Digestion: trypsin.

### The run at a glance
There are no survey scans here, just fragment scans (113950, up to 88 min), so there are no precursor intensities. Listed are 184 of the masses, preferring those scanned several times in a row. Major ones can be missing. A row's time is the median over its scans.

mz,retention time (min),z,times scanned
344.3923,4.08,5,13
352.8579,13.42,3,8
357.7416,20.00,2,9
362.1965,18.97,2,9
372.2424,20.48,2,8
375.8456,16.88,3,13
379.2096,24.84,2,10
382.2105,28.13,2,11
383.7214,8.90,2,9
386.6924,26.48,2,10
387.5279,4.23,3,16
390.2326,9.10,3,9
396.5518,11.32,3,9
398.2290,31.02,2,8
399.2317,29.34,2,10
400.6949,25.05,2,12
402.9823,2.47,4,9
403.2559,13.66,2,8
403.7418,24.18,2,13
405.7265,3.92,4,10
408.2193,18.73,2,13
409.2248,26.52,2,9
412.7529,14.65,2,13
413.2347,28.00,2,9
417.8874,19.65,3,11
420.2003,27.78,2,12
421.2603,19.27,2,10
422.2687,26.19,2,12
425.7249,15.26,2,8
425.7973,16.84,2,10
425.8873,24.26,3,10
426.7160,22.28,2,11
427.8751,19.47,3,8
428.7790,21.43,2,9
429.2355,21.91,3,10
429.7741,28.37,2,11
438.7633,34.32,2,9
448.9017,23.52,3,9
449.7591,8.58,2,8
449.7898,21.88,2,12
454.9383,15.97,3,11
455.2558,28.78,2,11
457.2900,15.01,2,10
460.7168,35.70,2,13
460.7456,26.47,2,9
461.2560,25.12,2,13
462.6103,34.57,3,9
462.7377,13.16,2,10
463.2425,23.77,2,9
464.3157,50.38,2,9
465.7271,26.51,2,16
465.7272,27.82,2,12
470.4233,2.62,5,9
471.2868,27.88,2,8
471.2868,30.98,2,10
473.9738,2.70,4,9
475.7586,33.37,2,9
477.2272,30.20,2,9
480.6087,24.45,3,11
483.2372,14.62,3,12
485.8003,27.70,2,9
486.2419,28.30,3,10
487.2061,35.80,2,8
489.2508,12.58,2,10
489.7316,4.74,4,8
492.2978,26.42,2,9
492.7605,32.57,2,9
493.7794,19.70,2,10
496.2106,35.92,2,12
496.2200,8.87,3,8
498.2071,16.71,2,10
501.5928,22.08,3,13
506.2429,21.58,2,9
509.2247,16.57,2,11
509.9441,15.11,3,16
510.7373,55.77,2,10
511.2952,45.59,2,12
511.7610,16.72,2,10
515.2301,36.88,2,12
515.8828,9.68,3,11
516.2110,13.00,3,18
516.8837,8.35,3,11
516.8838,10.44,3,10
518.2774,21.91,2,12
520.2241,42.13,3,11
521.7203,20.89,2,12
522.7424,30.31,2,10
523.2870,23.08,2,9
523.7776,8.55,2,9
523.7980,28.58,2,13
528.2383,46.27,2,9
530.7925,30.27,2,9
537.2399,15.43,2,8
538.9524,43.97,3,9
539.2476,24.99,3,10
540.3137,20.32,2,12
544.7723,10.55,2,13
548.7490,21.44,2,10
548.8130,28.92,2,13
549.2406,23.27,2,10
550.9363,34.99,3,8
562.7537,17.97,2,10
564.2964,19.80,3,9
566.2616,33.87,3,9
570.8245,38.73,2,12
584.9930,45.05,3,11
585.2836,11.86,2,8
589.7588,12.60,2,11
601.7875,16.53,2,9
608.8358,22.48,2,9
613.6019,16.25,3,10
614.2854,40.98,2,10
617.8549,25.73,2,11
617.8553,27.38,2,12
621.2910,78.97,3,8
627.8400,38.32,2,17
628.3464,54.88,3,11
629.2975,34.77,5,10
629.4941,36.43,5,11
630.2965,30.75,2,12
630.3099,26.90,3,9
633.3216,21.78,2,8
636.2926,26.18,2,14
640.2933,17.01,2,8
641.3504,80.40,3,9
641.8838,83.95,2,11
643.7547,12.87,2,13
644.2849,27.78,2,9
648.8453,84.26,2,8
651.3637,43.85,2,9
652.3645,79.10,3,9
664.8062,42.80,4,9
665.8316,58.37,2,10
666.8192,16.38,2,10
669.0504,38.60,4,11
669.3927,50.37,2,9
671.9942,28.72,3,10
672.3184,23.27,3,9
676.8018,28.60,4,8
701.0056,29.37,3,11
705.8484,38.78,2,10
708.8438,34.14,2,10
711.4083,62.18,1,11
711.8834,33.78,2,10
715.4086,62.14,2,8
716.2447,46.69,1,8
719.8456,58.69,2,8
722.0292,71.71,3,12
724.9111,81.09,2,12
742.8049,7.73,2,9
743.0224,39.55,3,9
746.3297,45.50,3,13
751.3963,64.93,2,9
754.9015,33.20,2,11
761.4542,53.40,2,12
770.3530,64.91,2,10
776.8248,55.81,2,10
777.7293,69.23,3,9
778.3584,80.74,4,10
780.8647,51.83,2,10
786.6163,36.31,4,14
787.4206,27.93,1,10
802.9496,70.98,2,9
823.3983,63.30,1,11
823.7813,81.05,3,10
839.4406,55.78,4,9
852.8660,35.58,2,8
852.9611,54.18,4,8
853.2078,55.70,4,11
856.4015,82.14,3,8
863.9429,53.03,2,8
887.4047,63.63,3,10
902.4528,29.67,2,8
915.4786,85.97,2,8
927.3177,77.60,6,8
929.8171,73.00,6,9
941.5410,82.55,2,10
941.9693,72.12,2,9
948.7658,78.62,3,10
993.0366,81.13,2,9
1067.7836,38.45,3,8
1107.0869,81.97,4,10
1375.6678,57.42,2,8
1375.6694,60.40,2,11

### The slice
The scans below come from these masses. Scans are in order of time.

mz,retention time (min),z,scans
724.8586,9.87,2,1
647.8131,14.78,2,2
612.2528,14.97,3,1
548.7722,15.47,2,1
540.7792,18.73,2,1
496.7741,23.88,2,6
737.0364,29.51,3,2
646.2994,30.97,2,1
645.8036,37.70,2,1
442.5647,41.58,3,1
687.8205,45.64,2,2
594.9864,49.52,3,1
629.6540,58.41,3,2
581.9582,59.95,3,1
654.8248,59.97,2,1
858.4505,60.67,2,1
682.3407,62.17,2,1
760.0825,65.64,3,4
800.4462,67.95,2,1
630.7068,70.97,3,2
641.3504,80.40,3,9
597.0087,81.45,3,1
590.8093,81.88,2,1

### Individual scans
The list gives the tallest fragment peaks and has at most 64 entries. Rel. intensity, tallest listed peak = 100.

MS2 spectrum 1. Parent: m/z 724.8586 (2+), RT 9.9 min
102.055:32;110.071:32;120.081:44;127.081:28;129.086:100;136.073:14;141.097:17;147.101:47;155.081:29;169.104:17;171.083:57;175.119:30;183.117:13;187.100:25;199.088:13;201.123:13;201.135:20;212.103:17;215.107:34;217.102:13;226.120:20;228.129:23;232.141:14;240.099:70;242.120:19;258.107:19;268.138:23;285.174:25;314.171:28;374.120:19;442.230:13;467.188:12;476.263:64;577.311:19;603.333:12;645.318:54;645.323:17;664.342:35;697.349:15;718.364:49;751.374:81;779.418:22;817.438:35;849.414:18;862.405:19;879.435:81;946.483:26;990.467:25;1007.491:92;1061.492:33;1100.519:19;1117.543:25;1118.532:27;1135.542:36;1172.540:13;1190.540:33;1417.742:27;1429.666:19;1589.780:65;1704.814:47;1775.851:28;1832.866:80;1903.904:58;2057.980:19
Rank 1: VDVQQQSSTPGFR
Est. probability: 99%
Peak identities: 1007.491 (y9), 879.435 (y8), 751.374 (y7), 476.263 (y4), 120.081 (F immonium), 1135.542 (y10), 664.342 (y6), 175.119 (y1), 314.171 (b3), 1118.532 (y10-NH3), 990.467 (y9-NH3), 1117.543 (y10-H2O), 577.311 (y5), 862.405 (y8-NH3), 442.230 (b4)

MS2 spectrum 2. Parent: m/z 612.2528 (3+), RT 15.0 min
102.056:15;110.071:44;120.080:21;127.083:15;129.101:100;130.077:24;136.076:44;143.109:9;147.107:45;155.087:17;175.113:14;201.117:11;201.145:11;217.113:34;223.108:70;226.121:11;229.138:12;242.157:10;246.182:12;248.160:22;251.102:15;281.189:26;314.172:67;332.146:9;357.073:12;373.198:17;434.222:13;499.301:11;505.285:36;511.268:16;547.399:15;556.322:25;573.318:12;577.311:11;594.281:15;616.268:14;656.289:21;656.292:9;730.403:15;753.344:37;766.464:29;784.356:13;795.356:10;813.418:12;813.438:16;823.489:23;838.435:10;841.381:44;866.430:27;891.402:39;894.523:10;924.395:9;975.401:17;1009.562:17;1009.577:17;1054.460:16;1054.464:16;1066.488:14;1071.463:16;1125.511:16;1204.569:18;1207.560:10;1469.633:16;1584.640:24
Rank 1: SYDSSSHFESMTDDVK
Est. probability: 80%
Peak identities: 129.101 (y1-H2O), 223.108 (a2), 110.071 (H immonium), 136.076 (Y immonium), 1584.640 (y14), 120.080 (F immonium), 1071.463 (y9), 1469.633 (y13), 102.056 (E immonium), 251.102 (b2), 246.182 (y2), 795.356 (y7), 924.395 (y8)

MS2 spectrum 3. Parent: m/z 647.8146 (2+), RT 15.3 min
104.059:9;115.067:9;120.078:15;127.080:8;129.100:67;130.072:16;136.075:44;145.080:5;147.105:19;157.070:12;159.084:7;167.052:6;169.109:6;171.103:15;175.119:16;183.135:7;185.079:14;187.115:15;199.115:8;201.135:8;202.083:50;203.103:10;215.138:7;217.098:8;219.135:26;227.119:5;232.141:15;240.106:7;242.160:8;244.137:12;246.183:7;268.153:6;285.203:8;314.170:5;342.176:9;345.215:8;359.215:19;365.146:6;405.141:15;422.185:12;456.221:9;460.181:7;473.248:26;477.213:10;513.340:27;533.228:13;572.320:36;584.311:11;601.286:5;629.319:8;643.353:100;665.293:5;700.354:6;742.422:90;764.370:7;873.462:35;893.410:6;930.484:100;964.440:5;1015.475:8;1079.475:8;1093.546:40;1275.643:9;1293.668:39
Rank 1: SNYGMVAVNPSR
Est. probability: 99%
Peak identities: 643.353 (y6), 930.484 (y9), 742.422 (y7), 202.083 (b2), 136.075 (Y immonium), 1093.546 (y10), 572.320 (y5), 873.462 (y8), 473.248 (y4), 175.119 (y1), 405.141 (b4-NH3), 342.176 (y3-NH3), 456.221 (y4-NH3), 1015.475 (b10-H2O), 365.146 (b3)

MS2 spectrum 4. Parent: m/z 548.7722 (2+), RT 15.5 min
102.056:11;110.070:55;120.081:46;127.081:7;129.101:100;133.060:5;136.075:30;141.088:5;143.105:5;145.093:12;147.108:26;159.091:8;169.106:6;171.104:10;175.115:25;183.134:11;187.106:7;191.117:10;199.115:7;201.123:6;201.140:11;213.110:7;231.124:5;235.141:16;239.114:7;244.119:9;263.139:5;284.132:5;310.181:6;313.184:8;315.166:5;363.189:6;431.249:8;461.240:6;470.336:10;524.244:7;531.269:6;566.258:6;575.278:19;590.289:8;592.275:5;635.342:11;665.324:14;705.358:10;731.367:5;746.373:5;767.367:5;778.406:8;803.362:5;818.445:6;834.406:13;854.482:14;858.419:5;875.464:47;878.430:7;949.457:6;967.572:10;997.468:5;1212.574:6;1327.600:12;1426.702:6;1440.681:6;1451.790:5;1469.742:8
Rank 1: VYELMEQGK
Est. probability: 90%
Peak identities: 136.075 (Y immonium), 235.141 (a2), 834.406 (y7), 102.056 (E immonium), 705.358 (y6), 187.106 (y2-NH3), 461.240 (y4), 592.275 (y5), 263.139 (b2), 231.124 (y4 2+), 997.468 (y8), 315.166 (y3-NH3)

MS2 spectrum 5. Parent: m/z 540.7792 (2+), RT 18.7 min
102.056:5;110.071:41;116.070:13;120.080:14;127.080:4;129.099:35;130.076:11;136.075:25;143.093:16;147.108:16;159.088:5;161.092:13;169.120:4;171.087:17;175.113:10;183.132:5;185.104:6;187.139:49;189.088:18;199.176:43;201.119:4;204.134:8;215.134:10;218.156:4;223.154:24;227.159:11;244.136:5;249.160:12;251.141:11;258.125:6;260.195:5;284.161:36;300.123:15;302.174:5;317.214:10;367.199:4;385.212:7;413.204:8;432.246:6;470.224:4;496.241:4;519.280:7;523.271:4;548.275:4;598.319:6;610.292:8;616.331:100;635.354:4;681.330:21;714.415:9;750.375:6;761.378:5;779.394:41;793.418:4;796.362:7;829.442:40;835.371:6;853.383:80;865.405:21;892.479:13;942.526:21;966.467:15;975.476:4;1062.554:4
Rank 1: STLYPSDLGK
Est. probability: 90%
Peak identities: 616.331 (y6), 779.394 (y7), 284.161 (b3-H2O), 136.075 (Y immonium), 189.088 (b2), 892.479 (y8), 161.092 (a2), 251.141 (y5-H2O 2+), 204.134 (y2), 413.204 (PSDL internal), 519.280 (y5), 432.246 (y4), 598.319 (y6-H2O), 761.378 (y7-H2O), 302.174 (b3), 470.224 (PSDLG internal)

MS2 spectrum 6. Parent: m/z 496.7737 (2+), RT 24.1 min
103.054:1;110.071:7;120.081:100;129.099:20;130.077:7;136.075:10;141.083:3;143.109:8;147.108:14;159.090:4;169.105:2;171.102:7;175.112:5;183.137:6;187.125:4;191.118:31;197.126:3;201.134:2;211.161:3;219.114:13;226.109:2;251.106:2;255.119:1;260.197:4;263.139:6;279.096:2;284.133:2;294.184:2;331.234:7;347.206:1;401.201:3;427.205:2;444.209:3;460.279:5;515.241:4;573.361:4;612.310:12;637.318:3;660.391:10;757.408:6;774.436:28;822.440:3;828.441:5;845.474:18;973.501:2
Rank 1: FANSLEALK
Est. probability: 99%
Peak identities: 120.081 (F immonium), 191.118 (a2), 774.436 (y7), 845.474 (y8), 219.114 (b2), 660.391 (y6), 331.234 (y3), 757.408 (y7-NH3), 460.279 (y4), 573.361 (y5), 260.197 (y2), 401.201 (SLEA internal), 444.209 (NSLE internal)

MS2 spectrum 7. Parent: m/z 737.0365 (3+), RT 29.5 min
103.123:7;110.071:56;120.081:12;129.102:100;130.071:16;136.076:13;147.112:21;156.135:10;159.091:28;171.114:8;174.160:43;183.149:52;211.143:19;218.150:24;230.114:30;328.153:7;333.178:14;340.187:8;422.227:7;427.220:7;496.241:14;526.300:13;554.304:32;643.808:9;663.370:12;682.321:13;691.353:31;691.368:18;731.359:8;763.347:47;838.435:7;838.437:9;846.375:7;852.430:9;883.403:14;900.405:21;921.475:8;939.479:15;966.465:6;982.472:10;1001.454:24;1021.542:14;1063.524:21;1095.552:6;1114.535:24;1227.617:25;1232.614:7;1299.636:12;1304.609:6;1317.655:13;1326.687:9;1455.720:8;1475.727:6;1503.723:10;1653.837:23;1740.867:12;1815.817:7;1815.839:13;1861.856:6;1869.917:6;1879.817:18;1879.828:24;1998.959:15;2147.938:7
Rank 1: PIEESPTEVILTHPEDSSTK
Est. probability: 99%
Peak identities: 129.102 (y1-H2O), 110.071 (H immonium), 183.149 (a2), 763.347 (y7), 1227.617 (y11), 1114.535 (y10), 1001.454 (y9), 1653.837 (y15), 147.112 (y1), 900.405 (y8), 211.143 (b2), 1998.959 (y18), 883.403 (b8), 1740.867 (y16), 982.472 (b9), 1326.687 (y12), 731.359 (prec-NH3 3+), 1455.720 (y13), 340.187 (b3), 422.227 (y4), 427.220 (PTEV internal), 328.153 (PTE internal), 1869.917 (y17), 1095.552 (b10)

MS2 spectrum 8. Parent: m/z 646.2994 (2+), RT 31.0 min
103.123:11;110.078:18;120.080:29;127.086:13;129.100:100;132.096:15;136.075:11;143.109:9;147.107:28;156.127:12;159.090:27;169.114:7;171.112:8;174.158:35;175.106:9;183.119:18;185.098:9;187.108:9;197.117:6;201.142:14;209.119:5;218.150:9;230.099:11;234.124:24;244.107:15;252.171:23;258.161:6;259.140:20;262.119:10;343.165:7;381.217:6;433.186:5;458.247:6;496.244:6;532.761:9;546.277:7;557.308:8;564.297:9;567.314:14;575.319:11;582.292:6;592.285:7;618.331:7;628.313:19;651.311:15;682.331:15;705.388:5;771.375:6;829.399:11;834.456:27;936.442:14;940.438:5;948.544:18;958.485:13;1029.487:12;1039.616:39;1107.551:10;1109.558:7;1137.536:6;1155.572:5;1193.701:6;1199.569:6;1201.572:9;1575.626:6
Rank 1: DFAEFN(+0.98)SVYAK
Est. probability: 80%
Peak identities: 120.080 (F immonium), 682.331 (y6), 567.314 (y5), 1029.487 (y9), 136.075 (Y immonium), 829.399 (y7), 218.150 (y2), 381.217 (y3), 940.438 (y8-H2O)

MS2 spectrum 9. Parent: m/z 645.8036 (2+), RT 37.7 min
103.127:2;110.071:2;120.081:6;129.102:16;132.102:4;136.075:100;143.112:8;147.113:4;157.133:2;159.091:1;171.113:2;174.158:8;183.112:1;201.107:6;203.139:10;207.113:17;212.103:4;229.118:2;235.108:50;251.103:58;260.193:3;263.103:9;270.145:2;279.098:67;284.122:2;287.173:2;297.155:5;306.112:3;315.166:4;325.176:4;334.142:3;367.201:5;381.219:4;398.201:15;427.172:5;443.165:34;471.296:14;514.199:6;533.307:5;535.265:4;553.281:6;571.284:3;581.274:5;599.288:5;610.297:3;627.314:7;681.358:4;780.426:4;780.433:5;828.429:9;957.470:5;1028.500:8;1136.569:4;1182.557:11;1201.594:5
Rank 1: DFAEFNSVYAK
Est. probability: 99%
Peak identities: 136.075 (Y immonium), 235.108 (a2), 129.102 (y1-H2O), 263.103 (b2), 828.429 (y7), 1028.500 (y9), 120.081 (F immonium), 957.470 (y8), 147.113 (y1), 681.358 (y6), 381.219 (y3), 334.142 (b3)

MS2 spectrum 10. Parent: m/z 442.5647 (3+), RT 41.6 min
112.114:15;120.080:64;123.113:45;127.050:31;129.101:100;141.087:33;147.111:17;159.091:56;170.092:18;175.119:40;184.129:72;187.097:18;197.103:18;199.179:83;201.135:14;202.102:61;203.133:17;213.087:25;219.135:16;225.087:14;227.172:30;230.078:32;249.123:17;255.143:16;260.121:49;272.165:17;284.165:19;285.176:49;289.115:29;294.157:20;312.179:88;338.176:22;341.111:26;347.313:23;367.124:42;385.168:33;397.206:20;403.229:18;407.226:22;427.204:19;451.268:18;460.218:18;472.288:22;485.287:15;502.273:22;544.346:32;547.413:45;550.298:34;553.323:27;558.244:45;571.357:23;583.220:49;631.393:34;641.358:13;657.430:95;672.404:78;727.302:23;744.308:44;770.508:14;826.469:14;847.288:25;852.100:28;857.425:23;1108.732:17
Rank 1: QNIILWMDHR
Est. probability: 99%
Peak identities: 312.179 (y2), 159.091 (W immonium), 558.244 (y4), 175.119 (y1), 727.302 (y5-NH3), 857.425 (y6), 338.176 (b3-H2O), 427.204 (y3), 451.268 (b4-H2O)

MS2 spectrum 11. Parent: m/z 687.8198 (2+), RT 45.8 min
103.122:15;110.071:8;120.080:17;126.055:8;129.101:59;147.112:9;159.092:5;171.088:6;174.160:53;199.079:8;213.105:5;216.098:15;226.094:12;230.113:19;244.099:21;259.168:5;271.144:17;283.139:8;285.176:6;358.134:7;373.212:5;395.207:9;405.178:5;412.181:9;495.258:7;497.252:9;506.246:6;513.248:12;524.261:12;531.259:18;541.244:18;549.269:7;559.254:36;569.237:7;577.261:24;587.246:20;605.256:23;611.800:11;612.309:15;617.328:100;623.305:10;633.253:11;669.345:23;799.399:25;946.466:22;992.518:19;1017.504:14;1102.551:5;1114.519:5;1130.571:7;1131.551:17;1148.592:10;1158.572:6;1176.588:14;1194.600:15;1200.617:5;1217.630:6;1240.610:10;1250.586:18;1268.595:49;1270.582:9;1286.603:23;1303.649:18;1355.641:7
Rank 1: NENAFFQEFTK
Est. probability: 90%
Peak identities: 129.101 (y1-H2O), 799.399 (y6), 946.466 (y7), 1131.551 (y9), 120.080 (F immonium), 216.098 (a2), 1017.504 (y8), 147.112 (y1), 358.134 (b3), 1114.519 (y9-NH3)

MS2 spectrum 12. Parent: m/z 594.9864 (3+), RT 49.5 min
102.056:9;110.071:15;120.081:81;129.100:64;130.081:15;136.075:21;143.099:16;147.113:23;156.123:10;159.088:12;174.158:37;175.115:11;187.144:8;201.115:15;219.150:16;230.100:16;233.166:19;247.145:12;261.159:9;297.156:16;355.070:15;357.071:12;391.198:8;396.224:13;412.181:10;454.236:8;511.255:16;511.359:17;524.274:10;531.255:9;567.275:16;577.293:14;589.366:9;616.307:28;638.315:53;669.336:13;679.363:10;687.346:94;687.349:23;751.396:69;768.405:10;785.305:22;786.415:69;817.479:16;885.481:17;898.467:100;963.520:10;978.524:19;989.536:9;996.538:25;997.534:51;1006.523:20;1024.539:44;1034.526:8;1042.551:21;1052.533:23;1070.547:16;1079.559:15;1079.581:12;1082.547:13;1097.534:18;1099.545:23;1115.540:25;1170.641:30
Rank 1: FKDPGAAVVFINDYVK
Est. probability: 99%
Peak identities: 898.467 (y7), 687.346 (b7), 120.081 (F immonium), 751.396 (y6), 786.415 (b8), 638.315 (y5), 997.534 (y8), 616.307 (b6), 147.113 (y1), 136.075 (Y immonium), 233.166 (FI-CO internal), 885.481 (b9), 219.150 (VF-CO internal), 297.156 (PGAA internal), 396.224 (PGAAV internal), 669.336 (b7-H2O), 247.145 (VF internal), 1079.581 (y9-NH3), 524.274 (y4), 768.405 (b8-H2O), 261.159 (FI internal), 391.198 (b3)

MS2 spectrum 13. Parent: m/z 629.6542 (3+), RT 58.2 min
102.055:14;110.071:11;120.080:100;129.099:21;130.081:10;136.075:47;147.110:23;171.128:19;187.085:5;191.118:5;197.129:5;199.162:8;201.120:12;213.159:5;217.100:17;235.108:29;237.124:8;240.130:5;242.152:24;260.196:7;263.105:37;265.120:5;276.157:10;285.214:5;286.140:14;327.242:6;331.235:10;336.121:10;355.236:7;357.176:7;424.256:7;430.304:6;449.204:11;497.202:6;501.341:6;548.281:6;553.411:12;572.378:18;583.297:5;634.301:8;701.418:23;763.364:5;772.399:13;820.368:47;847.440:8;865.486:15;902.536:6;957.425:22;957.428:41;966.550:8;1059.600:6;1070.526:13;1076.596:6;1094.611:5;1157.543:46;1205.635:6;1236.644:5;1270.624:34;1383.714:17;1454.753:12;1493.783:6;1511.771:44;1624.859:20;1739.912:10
Rank 1: FDLGALLSLHGEASAEEK
Est. probability: 99%
Peak identities: 120.080 (F immonium), 820.368 (y8), 1157.543 (y11), 1511.771 (y15), 957.428 (y9), 263.105 (b2), 1270.624 (y12), 235.108 (a2), 242.152 (LGA internal), 1624.859 (y16), 1383.714 (y13), 286.140 (DLG internal), 102.055 (E immonium), 1070.526 (y10), 1454.753 (y14), 110.071 (H immonium), 276.157 (y2), 1739.912 (y17), 634.301 (y6), 357.176 (DLGA internal), 355.236 (LGAL internal), 1493.783 (y15-H2O)

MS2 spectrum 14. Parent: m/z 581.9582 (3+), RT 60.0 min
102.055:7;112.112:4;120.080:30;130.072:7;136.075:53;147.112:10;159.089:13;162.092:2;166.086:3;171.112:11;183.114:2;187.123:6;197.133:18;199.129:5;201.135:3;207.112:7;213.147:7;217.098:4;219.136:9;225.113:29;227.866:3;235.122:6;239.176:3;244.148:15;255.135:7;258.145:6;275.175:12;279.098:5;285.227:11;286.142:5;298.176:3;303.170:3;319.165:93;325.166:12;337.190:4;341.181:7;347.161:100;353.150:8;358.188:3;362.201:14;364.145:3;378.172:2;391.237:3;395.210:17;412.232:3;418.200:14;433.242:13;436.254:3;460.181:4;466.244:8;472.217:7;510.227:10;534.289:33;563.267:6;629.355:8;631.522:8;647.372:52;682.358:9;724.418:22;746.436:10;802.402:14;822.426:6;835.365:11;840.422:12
Rank 1: FSEWGIDYVLTASQK
Est. probability: 99%
Peak identities: 136.075 (Y immonium), 647.372 (y6), 534.289 (y5), 120.080 (F immonium), 362.201 (y3), 433.242 (y4), 159.089 (W immonium), 275.175 (y2), 835.365 (b7), 746.436 (y7), 147.112 (y1), 682.358 (y12-NH3 2+), 629.355 (y6-H2O), 472.217 (WGID internal), 207.112 (a2), 102.055 (E immonium), 258.145 (y2-NH3), 286.142 (GID internal), 217.098 (b2-H2O), 460.181 (SEWG internal), 364.145 (b3)

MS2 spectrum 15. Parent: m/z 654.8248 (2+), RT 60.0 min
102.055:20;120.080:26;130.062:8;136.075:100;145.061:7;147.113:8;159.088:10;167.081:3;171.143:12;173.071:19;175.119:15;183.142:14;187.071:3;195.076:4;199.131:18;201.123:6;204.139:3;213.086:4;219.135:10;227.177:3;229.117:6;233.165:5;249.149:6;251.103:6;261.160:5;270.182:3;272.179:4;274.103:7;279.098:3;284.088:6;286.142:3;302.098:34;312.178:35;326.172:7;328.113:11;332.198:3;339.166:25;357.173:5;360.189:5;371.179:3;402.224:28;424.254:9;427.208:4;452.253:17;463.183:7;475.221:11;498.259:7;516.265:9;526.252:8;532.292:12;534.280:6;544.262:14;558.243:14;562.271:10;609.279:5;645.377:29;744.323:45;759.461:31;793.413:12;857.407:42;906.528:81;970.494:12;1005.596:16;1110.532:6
Against scan 10, the neutral mass is about 17.04 Da lighter. Recurring here: that scan's y1, y2, y3, y4 and y6.
Rank 1: (-17.03)-QNIILWMDHR
Est. probability: 90%
Peak identities: 744.323 (y5), 857.407 (y6), 312.178 (y2), 339.166 (b3), 452.253 (b4), 175.119 (y1), 558.243 (y4), 970.494 (y7), 424.254 (a4), 427.208 (y3)

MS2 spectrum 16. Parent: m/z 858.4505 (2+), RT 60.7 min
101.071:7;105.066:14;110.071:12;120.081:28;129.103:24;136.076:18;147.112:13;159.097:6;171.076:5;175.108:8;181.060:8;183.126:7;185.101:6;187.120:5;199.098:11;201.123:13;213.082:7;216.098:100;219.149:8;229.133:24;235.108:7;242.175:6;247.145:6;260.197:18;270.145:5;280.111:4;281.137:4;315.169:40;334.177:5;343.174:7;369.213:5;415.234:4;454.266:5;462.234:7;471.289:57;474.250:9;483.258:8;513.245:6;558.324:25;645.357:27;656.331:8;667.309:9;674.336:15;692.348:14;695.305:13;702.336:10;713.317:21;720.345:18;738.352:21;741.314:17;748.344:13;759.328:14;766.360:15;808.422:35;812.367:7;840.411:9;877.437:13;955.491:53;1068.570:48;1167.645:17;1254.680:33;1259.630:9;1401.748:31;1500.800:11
Rank 1: SQVFSVLFYSSPNLK
Est. probability: 99%
Peak identities: 216.098 (b2), 471.289 (y4), 955.491 (y8), 1068.570 (y9), 315.169 (b3), 808.422 (y7), 1254.680 (y11), 1401.748 (y12), 120.081 (F immonium), 645.357 (y6), 558.324 (y5), 129.103 (y1-H2O), 136.076 (Y immonium), 260.197 (y2), 1167.645 (y10), 147.112 (y1), 1500.800 (y13), 219.149 (VF-CO internal), 101.071 (Q immonium), 462.234 (b4), 235.108 (FS internal), 247.145 (VF internal), 334.177 (VFS internal), 454.266 (y4-NH3)

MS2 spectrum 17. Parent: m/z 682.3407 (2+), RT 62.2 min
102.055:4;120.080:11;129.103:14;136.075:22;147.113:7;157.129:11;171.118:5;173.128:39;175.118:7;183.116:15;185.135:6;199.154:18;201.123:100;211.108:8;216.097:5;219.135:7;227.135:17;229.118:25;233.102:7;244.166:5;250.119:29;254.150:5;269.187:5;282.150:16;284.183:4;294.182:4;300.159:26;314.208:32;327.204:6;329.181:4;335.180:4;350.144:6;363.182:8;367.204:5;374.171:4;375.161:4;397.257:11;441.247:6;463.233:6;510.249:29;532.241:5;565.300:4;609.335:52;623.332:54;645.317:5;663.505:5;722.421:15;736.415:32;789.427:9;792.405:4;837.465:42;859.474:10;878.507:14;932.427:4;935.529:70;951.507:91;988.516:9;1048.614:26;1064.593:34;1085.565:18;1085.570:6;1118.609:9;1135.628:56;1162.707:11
Rank 1: NYPEFSAIFFK selected as M+1
Est. probability: 75%
Peak identities: 250.119 (a2), 136.075 (Y immonium), 1085.565 (y9), 129.103 (y1-H2O), 120.080 (F immonium), 859.474 (y7), 988.516 (y8), 147.113 (y1), 441.247 (y3), 102.055 (E immonium), 294.182 (y2), 375.161 (b3)

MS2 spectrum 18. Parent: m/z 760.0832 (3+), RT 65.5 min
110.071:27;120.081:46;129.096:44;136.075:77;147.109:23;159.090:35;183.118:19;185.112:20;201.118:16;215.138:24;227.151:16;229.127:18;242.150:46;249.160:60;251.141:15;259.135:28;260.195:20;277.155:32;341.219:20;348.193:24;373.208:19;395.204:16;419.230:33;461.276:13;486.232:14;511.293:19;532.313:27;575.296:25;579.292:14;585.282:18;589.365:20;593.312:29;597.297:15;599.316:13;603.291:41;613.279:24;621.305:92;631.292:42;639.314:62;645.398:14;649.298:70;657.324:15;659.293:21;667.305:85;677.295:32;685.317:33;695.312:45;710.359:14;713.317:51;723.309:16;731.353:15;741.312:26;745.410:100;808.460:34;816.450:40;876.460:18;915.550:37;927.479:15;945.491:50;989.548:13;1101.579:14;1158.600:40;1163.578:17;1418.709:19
Rank 1: YLAAYLLIAQGGVEAPSATEIK
Est. probability: 90%
Peak identities: 745.410 (y7), 136.075 (Y immonium), 249.160 (a2), 945.491 (y9), 816.450 (y8), 1158.600 (y12), 808.460 (b7), 419.230 (b4), 277.155 (b2), 348.193 (b3), 260.195 (y2), 373.208 (y7 2+), 927.479 (y9-H2O), 1101.579 (y11), 461.276 (AYLL internal)

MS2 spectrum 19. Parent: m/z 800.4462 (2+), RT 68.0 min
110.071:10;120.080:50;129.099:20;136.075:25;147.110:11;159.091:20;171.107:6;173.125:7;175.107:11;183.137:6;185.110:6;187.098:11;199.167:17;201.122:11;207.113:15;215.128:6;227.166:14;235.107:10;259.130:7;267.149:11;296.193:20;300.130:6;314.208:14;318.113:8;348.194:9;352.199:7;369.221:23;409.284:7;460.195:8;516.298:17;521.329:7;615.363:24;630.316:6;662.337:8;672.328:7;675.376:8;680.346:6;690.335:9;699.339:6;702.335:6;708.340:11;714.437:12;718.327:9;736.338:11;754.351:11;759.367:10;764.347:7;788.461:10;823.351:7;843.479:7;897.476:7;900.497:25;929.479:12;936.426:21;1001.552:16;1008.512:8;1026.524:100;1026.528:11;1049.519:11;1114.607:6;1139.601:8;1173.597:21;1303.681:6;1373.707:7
Rank 1: LLSLFPGLGYAASYK
Est. probability: 99%
Peak identities: 1026.524 (y10), 120.080 (F immonium), 136.075 (Y immonium), 1173.597 (y11), 296.193 (b3-H2O), 314.208 (b3), 929.479 (y9), 759.367 (y7), 348.194 (SLF internal), 1008.512 (y10-H2O), 1373.707 (y13), 409.284 (b4-H2O)

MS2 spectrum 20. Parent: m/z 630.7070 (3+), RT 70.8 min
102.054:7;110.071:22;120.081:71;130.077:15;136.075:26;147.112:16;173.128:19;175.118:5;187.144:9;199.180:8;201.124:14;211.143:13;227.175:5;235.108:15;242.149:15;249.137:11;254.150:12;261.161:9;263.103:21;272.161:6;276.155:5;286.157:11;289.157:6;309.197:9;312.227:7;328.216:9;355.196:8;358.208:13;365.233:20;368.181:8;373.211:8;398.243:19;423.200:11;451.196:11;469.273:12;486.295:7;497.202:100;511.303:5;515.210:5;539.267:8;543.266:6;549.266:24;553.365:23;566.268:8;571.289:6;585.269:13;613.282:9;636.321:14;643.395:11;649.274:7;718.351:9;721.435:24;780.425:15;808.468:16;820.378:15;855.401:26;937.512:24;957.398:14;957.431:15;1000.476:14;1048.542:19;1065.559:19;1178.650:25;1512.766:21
Rank 1: ISALTLLLQESPLHNIK
Est. probability: 98%
Peak identities: 1178.650 (y10), 721.435 (y6), 937.512 (y8), 110.071 (H immonium), 1048.542 (y9-NH3), 1065.559 (y9), 173.128 (a2), 147.112 (y1), 808.468 (y7), 201.124 (b2), 254.150 (b3-H2O), 373.211 (SALT internal), 486.295 (b5), 102.054 (E immonium), 272.161 (b3), 511.303 (y4)

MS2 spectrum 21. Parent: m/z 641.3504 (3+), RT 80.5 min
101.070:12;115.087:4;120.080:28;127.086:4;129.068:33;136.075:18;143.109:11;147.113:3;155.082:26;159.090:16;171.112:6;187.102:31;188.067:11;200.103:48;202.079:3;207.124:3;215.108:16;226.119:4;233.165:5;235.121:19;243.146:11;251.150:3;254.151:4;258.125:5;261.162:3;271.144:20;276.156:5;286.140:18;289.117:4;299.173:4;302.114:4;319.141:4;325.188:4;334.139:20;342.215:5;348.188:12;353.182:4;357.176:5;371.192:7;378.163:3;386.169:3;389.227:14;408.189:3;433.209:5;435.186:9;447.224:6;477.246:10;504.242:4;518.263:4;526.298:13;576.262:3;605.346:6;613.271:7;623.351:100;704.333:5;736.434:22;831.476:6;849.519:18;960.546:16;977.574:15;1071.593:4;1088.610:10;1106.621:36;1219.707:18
Rank 1: AGAAVDAFIEQLLPHLEK
Est. probability: 99%
Peak identities: 623.351 (y5), 200.103 (b3), 1106.621 (y9), 129.068 (b2), 120.080 (F immonium), 736.434 (y6), 334.139 (DAF internal), 235.121 (PH internal), 286.140 (AVD internal), 849.519 (y7), 1219.707 (y10), 960.546 (y8-NH3), 977.574 (y8), 526.298 (y4), 101.070 (a2), 477.246 (PHLE internal), 1088.610 (y9-H2O), 371.192 (IEQ internal), 605.346 (y5-H2O), 171.112 (AV internal), 447.224 (DAFI internal), 357.176 (AAVD internal), 233.165 (FI-CO internal), 276.156 (y2), 433.209 (VDAF internal), 299.173 (GAAV internal), 518.263 (FIEQ internal), 353.182 (IEQ-H2O internal), 147.113 (y1), 251.150 (HL internal), 207.124 (PH-CO internal), 261.162 (FI internal)

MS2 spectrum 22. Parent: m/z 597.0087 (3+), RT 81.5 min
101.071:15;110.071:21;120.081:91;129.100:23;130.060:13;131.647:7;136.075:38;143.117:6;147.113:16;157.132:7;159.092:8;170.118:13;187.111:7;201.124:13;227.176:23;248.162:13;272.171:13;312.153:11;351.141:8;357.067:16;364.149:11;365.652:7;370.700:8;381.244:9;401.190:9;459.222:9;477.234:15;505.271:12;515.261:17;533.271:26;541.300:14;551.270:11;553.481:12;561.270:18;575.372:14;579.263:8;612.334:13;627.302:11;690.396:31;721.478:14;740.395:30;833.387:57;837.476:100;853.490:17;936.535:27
Rank 1: LLGQEAQLVFDTLITK
Est. probability: 99%
Peak identities: 837.476 (y7), 120.081 (F immonium), 690.396 (y6), 740.395 (b7), 936.535 (y8), 227.176 (b2), 853.490 (b8), 147.113 (y1), 101.071 (Q immonium), 477.234 (FDTL internal), 575.372 (y5), 541.300 (b5), 248.162 (y2), 612.334 (b6), 364.149 (FDT internal)

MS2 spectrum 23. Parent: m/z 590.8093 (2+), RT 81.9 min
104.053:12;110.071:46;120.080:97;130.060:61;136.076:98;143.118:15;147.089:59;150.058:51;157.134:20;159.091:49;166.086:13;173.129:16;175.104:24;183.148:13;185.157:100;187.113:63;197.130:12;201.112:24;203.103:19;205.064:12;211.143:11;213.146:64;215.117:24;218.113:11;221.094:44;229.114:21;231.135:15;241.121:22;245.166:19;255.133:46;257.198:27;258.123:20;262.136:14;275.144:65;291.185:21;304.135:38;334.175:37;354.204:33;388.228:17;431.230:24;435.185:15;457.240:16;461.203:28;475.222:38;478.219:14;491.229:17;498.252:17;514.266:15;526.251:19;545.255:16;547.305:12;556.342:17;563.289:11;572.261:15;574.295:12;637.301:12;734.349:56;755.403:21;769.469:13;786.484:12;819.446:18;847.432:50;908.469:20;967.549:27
Rank 1: M(+15.99)GVPIYGILAM
Est. probability: 99%
Peak identities: 136.076 (Y immonium), 734.349 (b7), 150.058 (y1), 847.432 (b8), 221.094 (y2), 304.135 (b3), 334.175 (y3), 967.549 (b10-CH4SO), 514.266 (b5), 205.064 (b2), 104.053 (M immonium)

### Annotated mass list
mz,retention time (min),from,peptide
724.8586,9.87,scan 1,VDVQQQSSTPGFR
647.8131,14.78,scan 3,SNYGMVAVNPSR
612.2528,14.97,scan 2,SYDSSSHFESMTDDVK (uncertain)
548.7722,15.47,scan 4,VYELMEQGK
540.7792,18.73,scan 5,STLYPSDLGK
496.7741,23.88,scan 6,FANSLEALK
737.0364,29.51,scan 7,PIEESPTEVILTHPEDSSTK
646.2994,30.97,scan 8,DFAEFN(+0.98)SVYAK (uncertain)
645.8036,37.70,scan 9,DFAEFNSVYAK
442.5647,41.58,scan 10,QNIILWMDHR
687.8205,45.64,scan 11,NENAFFQEFTK
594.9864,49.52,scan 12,FKDPGAAVVFINDYVK
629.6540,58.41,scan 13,FDLGALLSLHGEASAEEK
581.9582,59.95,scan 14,FSEWGIDYVLTASQK
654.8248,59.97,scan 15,(-17.03)-QNIILWMDHR
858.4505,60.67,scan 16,SQVFSVLFYSSPNLK
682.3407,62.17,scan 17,NYPEFSAIFFK selected as M+1 (uncertain)
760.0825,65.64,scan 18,YLAAYLLIAQGGVEAPSATEIK
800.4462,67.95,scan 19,LLSLFPGLGYAASYK
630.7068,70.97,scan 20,ISALTLLLQESPLHNIK
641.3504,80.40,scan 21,AGAAVDAFIEQLLPHLEK
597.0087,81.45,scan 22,LLGQEAQLVFDTLITK
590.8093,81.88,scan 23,M(+15.99)GVPIYGILAM